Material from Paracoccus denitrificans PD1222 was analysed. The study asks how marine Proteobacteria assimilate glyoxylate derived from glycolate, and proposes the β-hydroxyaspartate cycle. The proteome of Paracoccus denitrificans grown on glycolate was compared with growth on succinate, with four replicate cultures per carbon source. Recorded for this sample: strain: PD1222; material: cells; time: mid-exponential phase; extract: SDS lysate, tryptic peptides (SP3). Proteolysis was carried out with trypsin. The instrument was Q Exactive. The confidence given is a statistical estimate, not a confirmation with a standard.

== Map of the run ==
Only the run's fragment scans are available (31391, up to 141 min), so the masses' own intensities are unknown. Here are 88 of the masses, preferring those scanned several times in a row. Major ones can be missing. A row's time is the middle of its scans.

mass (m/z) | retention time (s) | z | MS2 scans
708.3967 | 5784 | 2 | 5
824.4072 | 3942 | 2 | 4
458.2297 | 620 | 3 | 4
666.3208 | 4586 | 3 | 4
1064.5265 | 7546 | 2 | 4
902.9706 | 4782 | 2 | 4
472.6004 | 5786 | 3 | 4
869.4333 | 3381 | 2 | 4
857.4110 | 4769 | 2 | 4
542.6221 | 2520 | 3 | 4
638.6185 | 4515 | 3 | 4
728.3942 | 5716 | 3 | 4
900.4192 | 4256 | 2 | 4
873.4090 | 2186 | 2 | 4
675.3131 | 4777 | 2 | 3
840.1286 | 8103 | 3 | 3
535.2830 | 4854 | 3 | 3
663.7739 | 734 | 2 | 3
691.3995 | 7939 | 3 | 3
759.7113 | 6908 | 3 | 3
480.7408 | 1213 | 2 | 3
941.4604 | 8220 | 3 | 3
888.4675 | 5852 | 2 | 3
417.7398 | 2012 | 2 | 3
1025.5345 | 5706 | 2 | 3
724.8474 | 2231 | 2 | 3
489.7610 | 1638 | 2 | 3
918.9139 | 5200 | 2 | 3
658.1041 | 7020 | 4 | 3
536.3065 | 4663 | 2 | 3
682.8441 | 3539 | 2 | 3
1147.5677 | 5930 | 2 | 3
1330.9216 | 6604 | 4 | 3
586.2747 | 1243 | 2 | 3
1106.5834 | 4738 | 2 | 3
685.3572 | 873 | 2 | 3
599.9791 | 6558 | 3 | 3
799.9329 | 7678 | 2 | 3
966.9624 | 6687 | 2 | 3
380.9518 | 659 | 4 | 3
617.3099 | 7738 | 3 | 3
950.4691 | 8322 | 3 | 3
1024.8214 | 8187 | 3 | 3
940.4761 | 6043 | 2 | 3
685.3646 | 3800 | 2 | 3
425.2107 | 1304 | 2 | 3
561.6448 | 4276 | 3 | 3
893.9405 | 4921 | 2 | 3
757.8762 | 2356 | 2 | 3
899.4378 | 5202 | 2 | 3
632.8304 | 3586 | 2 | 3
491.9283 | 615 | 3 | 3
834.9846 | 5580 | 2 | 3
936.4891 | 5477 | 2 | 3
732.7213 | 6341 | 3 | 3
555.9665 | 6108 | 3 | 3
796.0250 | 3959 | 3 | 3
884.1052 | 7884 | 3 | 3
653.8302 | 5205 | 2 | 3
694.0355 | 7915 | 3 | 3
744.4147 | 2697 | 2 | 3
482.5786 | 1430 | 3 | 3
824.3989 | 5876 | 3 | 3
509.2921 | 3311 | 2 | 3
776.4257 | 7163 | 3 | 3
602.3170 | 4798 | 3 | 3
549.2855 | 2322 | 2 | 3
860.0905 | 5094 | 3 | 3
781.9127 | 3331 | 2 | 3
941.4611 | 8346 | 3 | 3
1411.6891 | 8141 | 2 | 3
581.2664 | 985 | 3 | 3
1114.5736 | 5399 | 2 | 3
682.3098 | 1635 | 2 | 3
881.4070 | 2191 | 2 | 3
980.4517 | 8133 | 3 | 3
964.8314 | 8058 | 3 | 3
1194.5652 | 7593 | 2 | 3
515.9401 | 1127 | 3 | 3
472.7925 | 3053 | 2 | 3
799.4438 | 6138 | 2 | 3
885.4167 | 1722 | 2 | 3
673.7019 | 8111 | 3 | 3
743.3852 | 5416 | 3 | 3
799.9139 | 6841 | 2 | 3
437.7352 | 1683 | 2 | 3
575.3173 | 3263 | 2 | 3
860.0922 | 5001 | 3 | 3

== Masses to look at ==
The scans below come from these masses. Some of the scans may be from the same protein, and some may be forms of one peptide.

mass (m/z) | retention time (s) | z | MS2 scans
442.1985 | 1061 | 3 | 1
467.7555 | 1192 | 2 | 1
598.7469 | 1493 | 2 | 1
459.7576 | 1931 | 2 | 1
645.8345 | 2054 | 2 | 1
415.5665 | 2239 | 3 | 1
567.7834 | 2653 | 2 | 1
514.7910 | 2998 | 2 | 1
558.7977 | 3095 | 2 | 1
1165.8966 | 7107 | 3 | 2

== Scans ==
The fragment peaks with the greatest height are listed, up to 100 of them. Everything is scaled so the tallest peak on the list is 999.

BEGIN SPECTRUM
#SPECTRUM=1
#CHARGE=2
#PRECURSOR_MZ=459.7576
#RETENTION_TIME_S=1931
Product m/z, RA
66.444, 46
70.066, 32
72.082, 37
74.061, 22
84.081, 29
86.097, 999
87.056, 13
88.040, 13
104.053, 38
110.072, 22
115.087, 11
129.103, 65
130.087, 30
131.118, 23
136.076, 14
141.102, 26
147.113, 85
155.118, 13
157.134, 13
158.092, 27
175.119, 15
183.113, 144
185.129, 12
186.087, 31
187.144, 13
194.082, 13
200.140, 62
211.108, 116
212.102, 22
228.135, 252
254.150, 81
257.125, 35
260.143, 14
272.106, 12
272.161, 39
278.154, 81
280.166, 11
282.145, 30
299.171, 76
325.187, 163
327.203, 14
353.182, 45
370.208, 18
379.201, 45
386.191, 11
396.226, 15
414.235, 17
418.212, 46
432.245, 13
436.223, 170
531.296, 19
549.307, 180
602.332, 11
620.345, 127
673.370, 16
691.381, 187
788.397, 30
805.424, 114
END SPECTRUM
Peak labels: T immonium at 74.061; K-NH3 immonium at 84.081; L/I immonium at 86.097; N immonium at 87.056; M immonium at 104.053; y1-H2O at 129.103; y1-NH3 at 130.087; y1 at 147.113; internal AI-CO at 157.134; internal NA-CO at 158.092; internal AI at 185.129; internal NA at 186.087; a2 at 200.140; b2-NH3 at 211.108; b2 at 228.135; internal IGT-H2O at 254.150; internal NAA at 257.125; y2-H2O at 260.143; internal IGT at 272.161; y2 at 278.154; b3-NH3 at 282.145; b3 at 299.171; b4-NH3 at 353.182; b4 at 370.208; y3 at 379.201; y4-H2O at 418.212; y4 at 436.223; y5-H2O at 531.296; y5 at 549.307; y6-H2O at 602.332; y6 at 620.345; y7-H2O at 673.370; y7 at 691.381; y8-NH3 at 788.397; y8 at 805.424
Suggested sequence: LNAAIGTMK
Match confidence: 99%
Could also be: none close
Protein: Amino acid ABC transporter substrate-binding protein, PAAT family (Pden_3705, A1B8C8)

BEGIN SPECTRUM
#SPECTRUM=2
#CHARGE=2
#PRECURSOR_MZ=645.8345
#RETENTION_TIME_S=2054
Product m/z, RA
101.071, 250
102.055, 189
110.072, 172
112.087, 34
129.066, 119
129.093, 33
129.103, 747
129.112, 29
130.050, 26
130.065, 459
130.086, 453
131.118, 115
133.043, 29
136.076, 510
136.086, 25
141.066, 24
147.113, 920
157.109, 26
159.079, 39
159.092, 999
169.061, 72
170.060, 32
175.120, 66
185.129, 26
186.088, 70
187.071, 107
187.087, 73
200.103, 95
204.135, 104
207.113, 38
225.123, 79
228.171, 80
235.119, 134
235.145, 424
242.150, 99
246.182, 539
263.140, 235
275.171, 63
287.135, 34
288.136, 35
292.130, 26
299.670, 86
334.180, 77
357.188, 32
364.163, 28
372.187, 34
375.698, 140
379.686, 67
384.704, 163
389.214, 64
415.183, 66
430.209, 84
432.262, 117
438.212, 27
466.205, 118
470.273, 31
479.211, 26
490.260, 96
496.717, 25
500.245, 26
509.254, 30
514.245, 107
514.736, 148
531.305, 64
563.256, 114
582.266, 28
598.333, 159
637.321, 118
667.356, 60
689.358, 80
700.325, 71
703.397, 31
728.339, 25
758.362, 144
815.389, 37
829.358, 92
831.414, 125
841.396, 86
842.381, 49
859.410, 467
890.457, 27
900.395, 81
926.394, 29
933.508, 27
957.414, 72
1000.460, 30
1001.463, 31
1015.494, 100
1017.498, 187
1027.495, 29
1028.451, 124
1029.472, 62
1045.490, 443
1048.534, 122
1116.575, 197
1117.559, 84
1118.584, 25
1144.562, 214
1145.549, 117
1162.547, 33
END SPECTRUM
Peak labels: Q immonium at 101.071; E immonium at 102.055; R-NH3 immonium at 112.087; y1-H2O at 129.103; a1 at 129.112; y1-NH3 at 130.086; C(cam) immonium at 133.043; y1 at 147.113; W immonium at 159.092; y2-H2O at 228.171; internal LQ at 242.150; y2 at 246.182; internal TW at 288.136; b5^2 at 299.670; b3 at 357.188; b6^2 at 379.686; b7^2 at 430.209; y3 at 432.262; b4 at 470.273; b8-H2O^2 at 514.245; b8-NH3^2 at 514.736; b5 at 598.333; p-NH3^2 at 637.321; b6 at 758.362; a7 at 831.414; b7-H2O at 841.396; b7-NH3 at 842.381; b7 at 859.410; a8 at 1017.498; b8 at 1045.490; b9 at 1144.562
Suggested sequence: RAELQC(+57.02)TWVK
Match confidence: 99%
Could also be: none close
Protein: Amino acid ABC transporter substrate-binding protein, PAAT family (Pden_3705, A1B8C8)

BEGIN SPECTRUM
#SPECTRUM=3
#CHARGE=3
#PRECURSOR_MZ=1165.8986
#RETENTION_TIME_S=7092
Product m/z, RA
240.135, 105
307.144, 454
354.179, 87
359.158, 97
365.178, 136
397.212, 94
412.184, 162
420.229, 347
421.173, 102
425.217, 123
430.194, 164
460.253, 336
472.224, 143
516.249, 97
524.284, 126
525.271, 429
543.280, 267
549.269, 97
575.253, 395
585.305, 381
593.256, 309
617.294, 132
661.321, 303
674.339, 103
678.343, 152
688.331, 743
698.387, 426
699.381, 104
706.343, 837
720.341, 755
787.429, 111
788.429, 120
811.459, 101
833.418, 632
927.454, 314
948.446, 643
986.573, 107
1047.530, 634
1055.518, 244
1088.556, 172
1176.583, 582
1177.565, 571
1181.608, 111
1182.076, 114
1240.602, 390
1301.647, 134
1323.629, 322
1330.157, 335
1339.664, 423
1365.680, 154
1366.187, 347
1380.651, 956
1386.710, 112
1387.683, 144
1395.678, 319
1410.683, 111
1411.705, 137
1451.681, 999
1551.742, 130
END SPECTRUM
Peak labels: y2 at 307.144; internal ATEG at 359.158; b4-H2O at 397.212; y3 at 420.229; internal EGAY at 421.173; internal PPYN at 472.224; b6-H2O at 525.271; b6 at 543.280; y4 at 549.269; internal PPYNL at 585.305; a7 at 678.343; b7-H2O at 688.331; internal PPYNLI at 698.387; b7 at 706.343; y6 at 720.341; y7 at 833.418; y8 at 948.446; y9 at 1047.530; b11 at 1177.565; y11 at 1323.629; y12 at 1380.651; b13-NH3 at 1386.710; y25^2 at 1395.678; y13 at 1451.681
Suggested sequence: IATEGAYPPYNLINDQGQVAGFEVDLGNELC(+57.02)K
Match confidence: 90%
Could also be: none close
Protein: Amino acid ABC transporter substrate-binding protein, PAAT family (Pden_3705, A1B8C8)

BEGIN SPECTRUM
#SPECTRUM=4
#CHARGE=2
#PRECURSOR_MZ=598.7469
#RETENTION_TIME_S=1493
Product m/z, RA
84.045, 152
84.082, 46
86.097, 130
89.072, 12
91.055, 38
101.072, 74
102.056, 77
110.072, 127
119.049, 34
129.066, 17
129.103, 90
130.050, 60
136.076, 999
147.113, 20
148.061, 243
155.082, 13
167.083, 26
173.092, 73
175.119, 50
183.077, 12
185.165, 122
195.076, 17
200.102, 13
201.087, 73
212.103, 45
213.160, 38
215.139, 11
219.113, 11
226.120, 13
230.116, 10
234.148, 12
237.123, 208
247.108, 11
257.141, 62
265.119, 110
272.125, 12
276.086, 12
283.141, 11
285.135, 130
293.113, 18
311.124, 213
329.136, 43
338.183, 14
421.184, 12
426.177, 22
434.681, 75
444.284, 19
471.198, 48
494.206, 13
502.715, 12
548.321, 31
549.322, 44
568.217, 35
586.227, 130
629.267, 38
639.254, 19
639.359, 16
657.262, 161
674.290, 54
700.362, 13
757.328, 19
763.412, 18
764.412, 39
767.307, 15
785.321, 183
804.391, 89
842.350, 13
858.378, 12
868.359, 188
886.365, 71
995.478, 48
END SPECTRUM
Peak labels: E-H2O immonium at 84.045; Q immonium at 101.072; E immonium at 102.056; H immonium at 110.072; y1-H2O at 130.050; Y immonium at 136.076; y1 at 148.061; internal AQ at 200.102; internal QT-H2O at 212.103; internal QT at 230.116; internal TY-CO at 237.123; internal TY-H2O at 247.108; a2 at 257.141; internal TY at 265.119; b2 at 285.135; y2-H2O at 293.113; y2 at 311.124; b6^2 at 329.136; b8-H2O^2 at 434.681; b4 at 471.198; b5-H2O at 568.217; b5 at 586.227; a6 at 629.267; b6-H2O at 639.254; b6 at 657.262; a7 at 757.328; b7-H2O at 767.307; b7 at 785.321; a8 at 858.378; b8-H2O at 868.359; b8 at 886.365
Suggested sequence: HFGEDAQTYE
Match confidence: 99%
Could also be: none close
Protein: Amino acid ABC transporter substrate-binding protein, PAAT family (Pden_3705, A1B8C8)

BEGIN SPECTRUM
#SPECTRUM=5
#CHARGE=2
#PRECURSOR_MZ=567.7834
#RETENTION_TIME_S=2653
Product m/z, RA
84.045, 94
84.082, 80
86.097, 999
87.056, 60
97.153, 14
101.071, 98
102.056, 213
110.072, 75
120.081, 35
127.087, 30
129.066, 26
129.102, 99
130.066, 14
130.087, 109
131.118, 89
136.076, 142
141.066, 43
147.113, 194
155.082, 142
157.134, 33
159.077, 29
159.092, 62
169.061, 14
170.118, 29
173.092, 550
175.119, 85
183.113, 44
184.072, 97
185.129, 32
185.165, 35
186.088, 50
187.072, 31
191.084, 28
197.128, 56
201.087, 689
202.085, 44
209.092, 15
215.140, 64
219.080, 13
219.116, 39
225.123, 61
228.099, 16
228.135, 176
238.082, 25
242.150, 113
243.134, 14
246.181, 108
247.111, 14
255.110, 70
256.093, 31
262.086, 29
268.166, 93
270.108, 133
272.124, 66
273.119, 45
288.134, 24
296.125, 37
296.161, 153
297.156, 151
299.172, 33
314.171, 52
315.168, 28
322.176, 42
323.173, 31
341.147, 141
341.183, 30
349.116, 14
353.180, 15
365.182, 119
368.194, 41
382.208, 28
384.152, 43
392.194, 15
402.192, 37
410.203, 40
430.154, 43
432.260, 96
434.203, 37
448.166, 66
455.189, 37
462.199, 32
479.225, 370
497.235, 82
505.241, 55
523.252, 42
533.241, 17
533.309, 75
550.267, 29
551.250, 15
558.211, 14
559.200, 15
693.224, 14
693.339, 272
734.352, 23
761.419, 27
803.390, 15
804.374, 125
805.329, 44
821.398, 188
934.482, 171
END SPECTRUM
Relative to scan 2, this peptide measures about 156.10 Da lighter. Recurring here: scan 2's y1, y2 and y3. Shifted by that mass: that scan's b3 to 201.087 (b2 here), b4 to 314.171 (b3 here).
Peak labels: E-H2O immonium at 84.045; K-NH3 immonium at 84.082; L/I immonium at 86.097; Q immonium at 101.071; E immonium at 102.056; y1-H2O at 129.102; y1-NH3 at 130.087; y1 at 147.113; W immonium at 159.092; a2 at 173.092; b2 at 201.087; internal EL-CO at 215.140; internal EL-H2O at 225.123; internal LQ at 242.150; internal EL at 243.134; y2 at 246.181; internal C(+57.02)T at 262.086; internal TW at 288.134; b3-H2O at 296.161; b3 at 314.171; internal C(+57.02)TW-H2O at 430.154; y3 at 432.260; internal C(+57.02)TW at 448.166; y4 at 533.309; y5 at 693.339; y6-H2O at 803.390; y6-NH3 at 804.374; y6 at 821.398; y7 at 934.482
Suggested sequence: AELQC(+57.02)TWVK
Match confidence: 99%
Could also be: none close
Protein: Amino acid ABC transporter substrate-binding protein, PAAT family (Pden_3705, A1B8C8)

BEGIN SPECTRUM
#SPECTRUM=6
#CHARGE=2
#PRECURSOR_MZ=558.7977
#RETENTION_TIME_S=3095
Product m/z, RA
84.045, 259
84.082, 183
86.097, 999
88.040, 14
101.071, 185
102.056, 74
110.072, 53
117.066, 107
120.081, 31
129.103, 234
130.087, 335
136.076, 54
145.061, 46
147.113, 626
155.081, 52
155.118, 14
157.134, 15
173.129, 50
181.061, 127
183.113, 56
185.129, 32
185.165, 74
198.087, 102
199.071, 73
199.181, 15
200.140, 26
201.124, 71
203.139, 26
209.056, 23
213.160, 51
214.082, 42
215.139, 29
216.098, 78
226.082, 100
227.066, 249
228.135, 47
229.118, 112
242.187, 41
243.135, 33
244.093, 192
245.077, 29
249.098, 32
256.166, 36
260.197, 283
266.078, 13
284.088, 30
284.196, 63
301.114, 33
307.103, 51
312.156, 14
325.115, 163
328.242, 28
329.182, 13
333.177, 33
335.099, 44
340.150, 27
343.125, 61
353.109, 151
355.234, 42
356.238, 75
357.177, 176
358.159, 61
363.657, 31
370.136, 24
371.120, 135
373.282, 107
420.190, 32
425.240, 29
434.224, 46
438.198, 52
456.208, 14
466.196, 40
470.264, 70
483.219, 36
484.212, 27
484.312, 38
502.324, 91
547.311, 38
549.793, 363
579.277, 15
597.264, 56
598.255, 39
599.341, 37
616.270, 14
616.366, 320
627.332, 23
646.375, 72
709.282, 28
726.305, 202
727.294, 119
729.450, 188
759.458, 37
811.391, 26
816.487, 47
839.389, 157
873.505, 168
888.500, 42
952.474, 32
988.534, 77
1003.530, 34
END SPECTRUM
Peak labels: E-H2O immonium at 84.045; K-NH3 immonium at 84.082; L/I immonium at 86.097; D immonium at 88.040; a1 at 101.071; E immonium at 102.056; internal GS-CO at 117.066; y1-H2O at 129.103; y1-NH3 at 130.087; internal GS at 145.061; y1 at 147.113; internal SL-CO at 173.129; internal SL-H2O at 183.113; internal LN-CO at 200.140; internal SL at 201.124; internal EL-CO at 215.139; a2 at 216.098; b2-H2O at 226.082; b2-NH3 at 227.066; internal LN at 228.135; y2-H2O at 242.187; internal EL at 243.135; b2 at 244.093; y2 at 260.197; b3-NH3 at 284.088; b3 at 301.114; internal LNE at 357.177; b4-H2O at 370.136; b4-NH3 at 371.120; y3 at 373.282; internal LNEL at 470.264; b5-H2O at 483.219; y4-H2O at 484.312; y4 at 502.324; p-H2O^2 at 549.793; b6-H2O at 597.264; y5-NH3 at 599.341; y5 at 616.366; b7-H2O at 726.305; b7-NH3 at 727.294; y6 at 729.450; y7 at 816.487; b8-H2O at 839.389; y8 at 873.505; b9-H2O at 952.474; y9 at 988.534
Suggested sequence: QDGSLNELIK
Match confidence: 99%
Could also be: none close
Protein: Amino acid ABC transporter substrate-binding protein, PAAT family (Pden_3705, A1B8C8)

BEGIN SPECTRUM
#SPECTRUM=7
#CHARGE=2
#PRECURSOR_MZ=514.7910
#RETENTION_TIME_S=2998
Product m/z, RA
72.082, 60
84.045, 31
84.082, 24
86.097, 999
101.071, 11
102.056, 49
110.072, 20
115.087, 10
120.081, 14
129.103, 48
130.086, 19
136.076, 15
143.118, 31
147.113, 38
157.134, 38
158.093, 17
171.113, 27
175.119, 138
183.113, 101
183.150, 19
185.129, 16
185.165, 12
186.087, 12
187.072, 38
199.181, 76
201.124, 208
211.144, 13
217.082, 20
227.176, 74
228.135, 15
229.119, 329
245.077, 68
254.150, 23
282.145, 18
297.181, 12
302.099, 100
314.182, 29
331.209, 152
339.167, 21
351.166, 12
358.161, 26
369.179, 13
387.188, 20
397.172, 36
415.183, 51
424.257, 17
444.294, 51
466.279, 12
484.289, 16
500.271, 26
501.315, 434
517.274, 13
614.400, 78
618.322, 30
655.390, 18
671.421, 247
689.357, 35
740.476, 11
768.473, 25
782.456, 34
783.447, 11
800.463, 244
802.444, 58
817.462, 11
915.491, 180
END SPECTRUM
Peak labels: V immonium at 72.082; E-H2O immonium at 84.045; L/I immonium at 86.097; E immonium at 102.056; internal GI-CO at 143.118; y1-NH3 at 158.093; internal GI at 171.113; y1 at 175.119; internal EG at 187.072; a2 at 201.124; internal DE-CO at 217.082; internal GIG at 228.135; b2 at 229.119; internal DE at 245.077; internal DEG at 302.099; y3-NH3 at 314.182; y3 at 331.209; b3 at 358.161; a4 at 387.188; b4-H2O at 397.172; b4 at 415.183; y4 at 444.294; y5-NH3 at 484.289; y5 at 501.315; y6 at 614.400; y7 at 671.421; y8-H2O at 782.456; y8 at 800.463; y9 at 915.491
Suggested sequence: LDEGIGIGVR
Match confidence: 99%
Could also be: none close
Protein: Amino acid ABC transporter substrate-binding protein, PAAT family (Pden_3705, A1B8C8)

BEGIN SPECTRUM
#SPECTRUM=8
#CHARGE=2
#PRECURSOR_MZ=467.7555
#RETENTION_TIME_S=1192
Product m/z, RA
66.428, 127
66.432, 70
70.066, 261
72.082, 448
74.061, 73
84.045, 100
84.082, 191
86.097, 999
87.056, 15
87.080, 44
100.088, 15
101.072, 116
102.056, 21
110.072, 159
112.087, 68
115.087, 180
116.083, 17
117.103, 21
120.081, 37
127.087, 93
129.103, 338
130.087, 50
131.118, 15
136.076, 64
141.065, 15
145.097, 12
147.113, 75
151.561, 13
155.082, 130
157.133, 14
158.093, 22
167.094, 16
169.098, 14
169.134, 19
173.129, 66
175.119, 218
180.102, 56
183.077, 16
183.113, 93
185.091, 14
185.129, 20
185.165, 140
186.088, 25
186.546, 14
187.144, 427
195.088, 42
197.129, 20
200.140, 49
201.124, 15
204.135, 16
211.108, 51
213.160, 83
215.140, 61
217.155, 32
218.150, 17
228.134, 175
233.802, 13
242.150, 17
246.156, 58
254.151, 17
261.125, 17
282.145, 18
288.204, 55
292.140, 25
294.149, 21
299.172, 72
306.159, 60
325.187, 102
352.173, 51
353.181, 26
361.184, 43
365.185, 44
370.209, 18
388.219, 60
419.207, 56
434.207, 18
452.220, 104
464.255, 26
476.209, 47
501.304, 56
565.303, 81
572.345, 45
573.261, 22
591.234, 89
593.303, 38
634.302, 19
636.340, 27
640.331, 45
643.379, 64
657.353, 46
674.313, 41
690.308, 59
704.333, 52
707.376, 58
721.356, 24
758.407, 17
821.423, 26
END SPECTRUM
Relative to scan 1, the neutral mass is about 16.00 Da heavier. Shared peaks include scan 1's b2, b3, b4 and y1. Shifted by that mass: that scan's y2 to 294.149, y4 to 452.220, y5 to 565.303, y6 to 636.340, y7 to 707.376.
Peak labels: T immonium at 74.061; K-NH3 immonium at 84.082; L/I immonium at 86.097; N immonium at 87.056; y1-H2O at 129.103; y1-NH3 at 130.087; y1 at 147.113; a2 at 200.140; b2-NH3 at 211.108; b2 at 228.134; internal AIG at 242.150; b3-NH3 at 282.145; y2 at 294.149; b3 at 299.172; b4-NH3 at 353.181; b4 at 370.209; y4-CH4SO at 388.219; y4-H2O at 434.207; y4 at 452.220; y5-CH4SO at 501.304; y5 at 565.303; y6-CH4SO at 572.345; y6 at 636.340; y7-CH4SO at 643.379; y7 at 707.376; y8 at 821.423
Suggested sequence: LNAAIGTM(+15.99)K
Match confidence: 99%
Could also be: none close
Protein: Amino acid ABC transporter substrate-binding protein, PAAT family (Pden_3705, A1B8C8)

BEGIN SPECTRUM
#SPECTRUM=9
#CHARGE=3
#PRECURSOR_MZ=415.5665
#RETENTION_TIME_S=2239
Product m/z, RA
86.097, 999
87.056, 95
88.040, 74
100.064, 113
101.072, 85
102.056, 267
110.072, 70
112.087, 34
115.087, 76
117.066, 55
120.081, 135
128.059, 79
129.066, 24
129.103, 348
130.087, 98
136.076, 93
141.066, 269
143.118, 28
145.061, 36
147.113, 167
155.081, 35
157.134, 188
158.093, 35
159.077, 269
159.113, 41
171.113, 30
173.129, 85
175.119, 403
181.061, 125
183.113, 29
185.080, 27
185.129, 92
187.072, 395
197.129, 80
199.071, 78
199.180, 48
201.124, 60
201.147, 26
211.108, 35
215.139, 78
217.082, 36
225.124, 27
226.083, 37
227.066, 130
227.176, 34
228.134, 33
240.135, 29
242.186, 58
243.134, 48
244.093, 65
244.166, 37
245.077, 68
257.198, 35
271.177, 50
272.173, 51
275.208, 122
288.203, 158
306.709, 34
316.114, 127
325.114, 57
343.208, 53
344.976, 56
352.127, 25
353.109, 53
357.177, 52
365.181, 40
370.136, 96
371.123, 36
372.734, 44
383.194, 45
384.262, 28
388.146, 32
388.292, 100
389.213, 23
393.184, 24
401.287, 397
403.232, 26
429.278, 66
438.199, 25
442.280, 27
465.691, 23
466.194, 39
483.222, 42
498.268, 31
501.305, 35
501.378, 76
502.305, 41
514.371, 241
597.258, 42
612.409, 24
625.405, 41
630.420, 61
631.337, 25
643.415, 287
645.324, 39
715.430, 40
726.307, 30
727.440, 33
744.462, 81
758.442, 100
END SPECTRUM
Relative to scan 6, the neutral mass is about 128.10 Da heavier. The peaks in common include that scan's b2 and y1. Shifted by that mass: scan 6's y2 to 388.292 (y3 here), y3 to 501.378 (y4 here), y4 to 630.420 (y5 here), y5 to 744.462 (y6 here).
Peak labels: L/I immonium at 86.097; N immonium at 87.056; D immonium at 88.040; a1 at 101.072; E immonium at 102.056; y1-H2O at 129.103; y1-NH3 at 130.087; y1 at 147.113; b2-H2O at 226.083; b2-NH3 at 227.066; b2 at 244.093; y2-H2O at 257.198; y2 at 275.208; y5-H2O^2 at 306.709; internal LNE at 357.177; b4-H2O at 370.136; b4-NH3 at 371.123; y6^2 at 372.734; b4 at 388.146; y3 at 388.292; y7^2 at 429.278; b5-H2O at 483.222; y9^2 at 501.305; y4 at 501.378; b6-H2O at 597.258; y5-H2O at 612.409; y5 at 630.420; b7-H2O at 726.307; y6-NH3 at 727.440; y6 at 744.462
Suggested sequence: QDGSLNELIKK
Match confidence: 99%
Could also be: none close
Protein: Amino acid ABC transporter substrate-binding protein, PAAT family (Pden_3705, A1B8C8)

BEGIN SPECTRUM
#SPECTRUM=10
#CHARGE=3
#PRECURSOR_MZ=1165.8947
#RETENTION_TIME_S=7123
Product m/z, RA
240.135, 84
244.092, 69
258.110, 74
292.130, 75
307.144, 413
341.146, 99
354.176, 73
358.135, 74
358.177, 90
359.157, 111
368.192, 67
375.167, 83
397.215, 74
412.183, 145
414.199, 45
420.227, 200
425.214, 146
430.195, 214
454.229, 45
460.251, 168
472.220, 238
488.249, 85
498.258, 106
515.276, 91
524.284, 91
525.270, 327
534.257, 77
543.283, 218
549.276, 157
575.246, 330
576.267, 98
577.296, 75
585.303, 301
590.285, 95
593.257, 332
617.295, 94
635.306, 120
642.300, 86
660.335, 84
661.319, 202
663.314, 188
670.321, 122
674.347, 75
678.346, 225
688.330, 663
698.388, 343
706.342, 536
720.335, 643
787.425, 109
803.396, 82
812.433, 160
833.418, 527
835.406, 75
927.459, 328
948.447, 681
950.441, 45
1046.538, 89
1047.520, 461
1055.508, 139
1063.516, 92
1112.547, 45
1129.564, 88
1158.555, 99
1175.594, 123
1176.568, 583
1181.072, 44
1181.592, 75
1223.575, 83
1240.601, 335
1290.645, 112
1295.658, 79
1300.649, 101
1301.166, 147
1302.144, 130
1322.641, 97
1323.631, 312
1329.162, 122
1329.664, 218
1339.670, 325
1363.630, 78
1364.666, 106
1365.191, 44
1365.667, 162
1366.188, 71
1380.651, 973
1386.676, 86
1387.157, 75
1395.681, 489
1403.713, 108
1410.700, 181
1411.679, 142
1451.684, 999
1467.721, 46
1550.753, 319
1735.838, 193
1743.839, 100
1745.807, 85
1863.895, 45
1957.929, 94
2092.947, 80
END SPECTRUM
The same precursor as scan 3. Recurring here: that scan's y6, y7, y8, y9, y11, y12, y13 and y25^2.
Peak labels: internal DQ at 244.092; internal EGA at 258.110; internal GAY at 292.130; y2 at 307.144; internal NDQ at 358.135; internal YPP at 358.177; internal ATEG at 359.157; internal PYN at 375.167; b4-H2O at 397.215; internal LGNE at 414.199; y3 at 420.227; b5-H2O at 454.229; internal PPYN at 472.220; internal PYNL at 488.249; b6-H2O at 525.270; b6 at 543.283; y4 at 549.276; internal PPYNL at 585.303; y5 at 663.314; a7 at 678.346; b7-H2O at 688.330; internal PPYNLI at 698.388; b7 at 706.342; y6 at 720.335; b8 at 803.396; y7 at 833.418; y8 at 948.447; y9 at 1047.520; b10 at 1063.516; y10-H2O at 1158.555; y10 at 1176.568; b12 at 1290.645; y11 at 1323.631; y12-NH3 at 1363.630; y12 at 1380.651; y25-NH3^2 at 1387.157; y25^2 at 1395.681; b13 at 1403.713; y13 at 1451.684; y14 at 1550.753; y16 at 1735.838; b16-NH3 at 1743.839; y17 at 1863.895; y19 at 2092.947
Suggested sequence: IATEGAYPPYNLINDQGQVAGFEVDLGNELC(+57.02)K
Match confidence: 99%
Could also be: none close
Protein: Amino acid ABC transporter substrate-binding protein, PAAT family (Pden_3705, A1B8C8)

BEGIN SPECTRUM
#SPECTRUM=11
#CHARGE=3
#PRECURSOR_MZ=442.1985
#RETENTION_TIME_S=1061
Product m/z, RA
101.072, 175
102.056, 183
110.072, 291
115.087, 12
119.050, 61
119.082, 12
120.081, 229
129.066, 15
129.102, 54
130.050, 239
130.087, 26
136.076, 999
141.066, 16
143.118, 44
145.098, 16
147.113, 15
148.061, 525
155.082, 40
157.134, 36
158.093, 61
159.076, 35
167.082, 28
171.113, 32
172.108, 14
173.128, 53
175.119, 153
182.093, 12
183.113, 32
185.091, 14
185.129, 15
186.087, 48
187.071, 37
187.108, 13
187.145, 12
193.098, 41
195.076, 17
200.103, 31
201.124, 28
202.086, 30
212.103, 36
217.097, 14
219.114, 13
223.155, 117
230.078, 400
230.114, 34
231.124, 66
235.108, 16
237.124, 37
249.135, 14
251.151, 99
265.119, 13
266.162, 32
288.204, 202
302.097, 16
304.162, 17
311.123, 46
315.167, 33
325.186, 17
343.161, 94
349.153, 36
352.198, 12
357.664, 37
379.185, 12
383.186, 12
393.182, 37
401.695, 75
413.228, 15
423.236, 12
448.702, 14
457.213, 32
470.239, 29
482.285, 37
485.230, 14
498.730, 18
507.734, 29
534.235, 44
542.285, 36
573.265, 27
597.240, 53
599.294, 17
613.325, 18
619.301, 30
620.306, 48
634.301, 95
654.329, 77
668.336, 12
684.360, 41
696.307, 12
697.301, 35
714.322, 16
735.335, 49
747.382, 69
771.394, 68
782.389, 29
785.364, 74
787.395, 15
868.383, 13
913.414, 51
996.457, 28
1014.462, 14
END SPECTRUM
Relative to scan 4, the neutral mass is about 128.09 Da heavier. Shared peaks include scan 4's y1 and y2. Moved by the same mass, divided by the ion's charge: that scan's b2 to 413.228 (b3 here), b4 to 599.294 (b5 here), b5 to 714.322 (b6 here), b6 to 785.364 (b7 here), b6^2 to 393.182 (b7^2 here).
Peak labels: Q immonium at 101.072; E immonium at 102.056; H immonium at 110.072; F immonium at 120.081; y1-H2O at 130.050; Y immonium at 136.076; y1 at 148.061; internal GE-CO at 159.076; internal AQ-CO at 172.108; internal GE at 187.071; internal AQ at 200.103; internal QT-H2O at 212.103; internal QT at 230.114; internal TY-CO at 237.124; b2-NH3 at 249.135; internal TY at 265.119; b2 at 266.162; internal GED at 302.097; y2 at 311.123; b6-NH3^2 at 349.153; b6^2 at 357.664; b7^2 at 393.182; b3 at 413.228; b8-NH3^2 at 448.702; b8^2 at 457.213; b9-H2O^2 at 498.730; b9^2 at 507.734; b5 at 599.294; b6-H2O at 696.307; b6-NH3 at 697.301; b6 at 714.322; b7 at 785.364; b8 at 913.414; b9-H2O at 996.457; b9 at 1014.462
Suggested sequence: KHFGEDAQTYE
Match confidence: 99%
Could also be: none close
Protein: Amino acid ABC transporter substrate-binding protein, PAAT family (Pden_3705, A1B8C8)
Likely co-fragmented peptide: ISAAVMHR, 2+, precursor 442.74. Ions: y1 at 175.119; b2 at 201.124; y4 at 542.285; y5 at 613.325; y6 at 684.360; y7 at 771.394

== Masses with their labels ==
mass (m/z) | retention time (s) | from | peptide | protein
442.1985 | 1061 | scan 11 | KHFGEDAQTYE | Amino acid ABC transporter substrate-binding protein, PAAT family (A1B8C8)
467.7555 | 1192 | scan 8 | LNAAIGTM(+15.99)K | Amino acid ABC transporter substrate-binding protein, PAAT family (A1B8C8)
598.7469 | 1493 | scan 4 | HFGEDAQTYE | Amino acid ABC transporter substrate-binding protein, PAAT family (A1B8C8)
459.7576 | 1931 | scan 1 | LNAAIGTMK | Amino acid ABC transporter substrate-binding protein, PAAT family (A1B8C8)
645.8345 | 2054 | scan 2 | RAELQC(+57.02)TWVK | Amino acid ABC transporter substrate-binding protein, PAAT family (A1B8C8)
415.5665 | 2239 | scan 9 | QDGSLNELIKK | Amino acid ABC transporter substrate-binding protein, PAAT family (A1B8C8)
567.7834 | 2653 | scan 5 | AELQC(+57.02)TWVK | Amino acid ABC transporter substrate-binding protein, PAAT family (A1B8C8)
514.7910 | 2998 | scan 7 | LDEGIGIGVR | Amino acid ABC transporter substrate-binding protein, PAAT family (A1B8C8)
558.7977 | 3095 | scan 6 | QDGSLNELIK | Amino acid ABC transporter substrate-binding protein, PAAT family (A1B8C8)
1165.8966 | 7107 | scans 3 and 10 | IATEGAYPPYNLINDQGQVAGFEVDLGNELC(+57.02)K | Amino acid ABC transporter substrate-binding protein, PAAT family (A1B8C8)

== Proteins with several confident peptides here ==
- Scans 1, 2, 3, 4, 5, 6, 7, 8, 9, 10 and 11: 9 peptides of Amino acid ABC transporter substrate-binding protein, PAAT family (Pden_3705, A1B8C8). These scans cover residues 25-66, 192-201 and 211-240 of its 240 residues.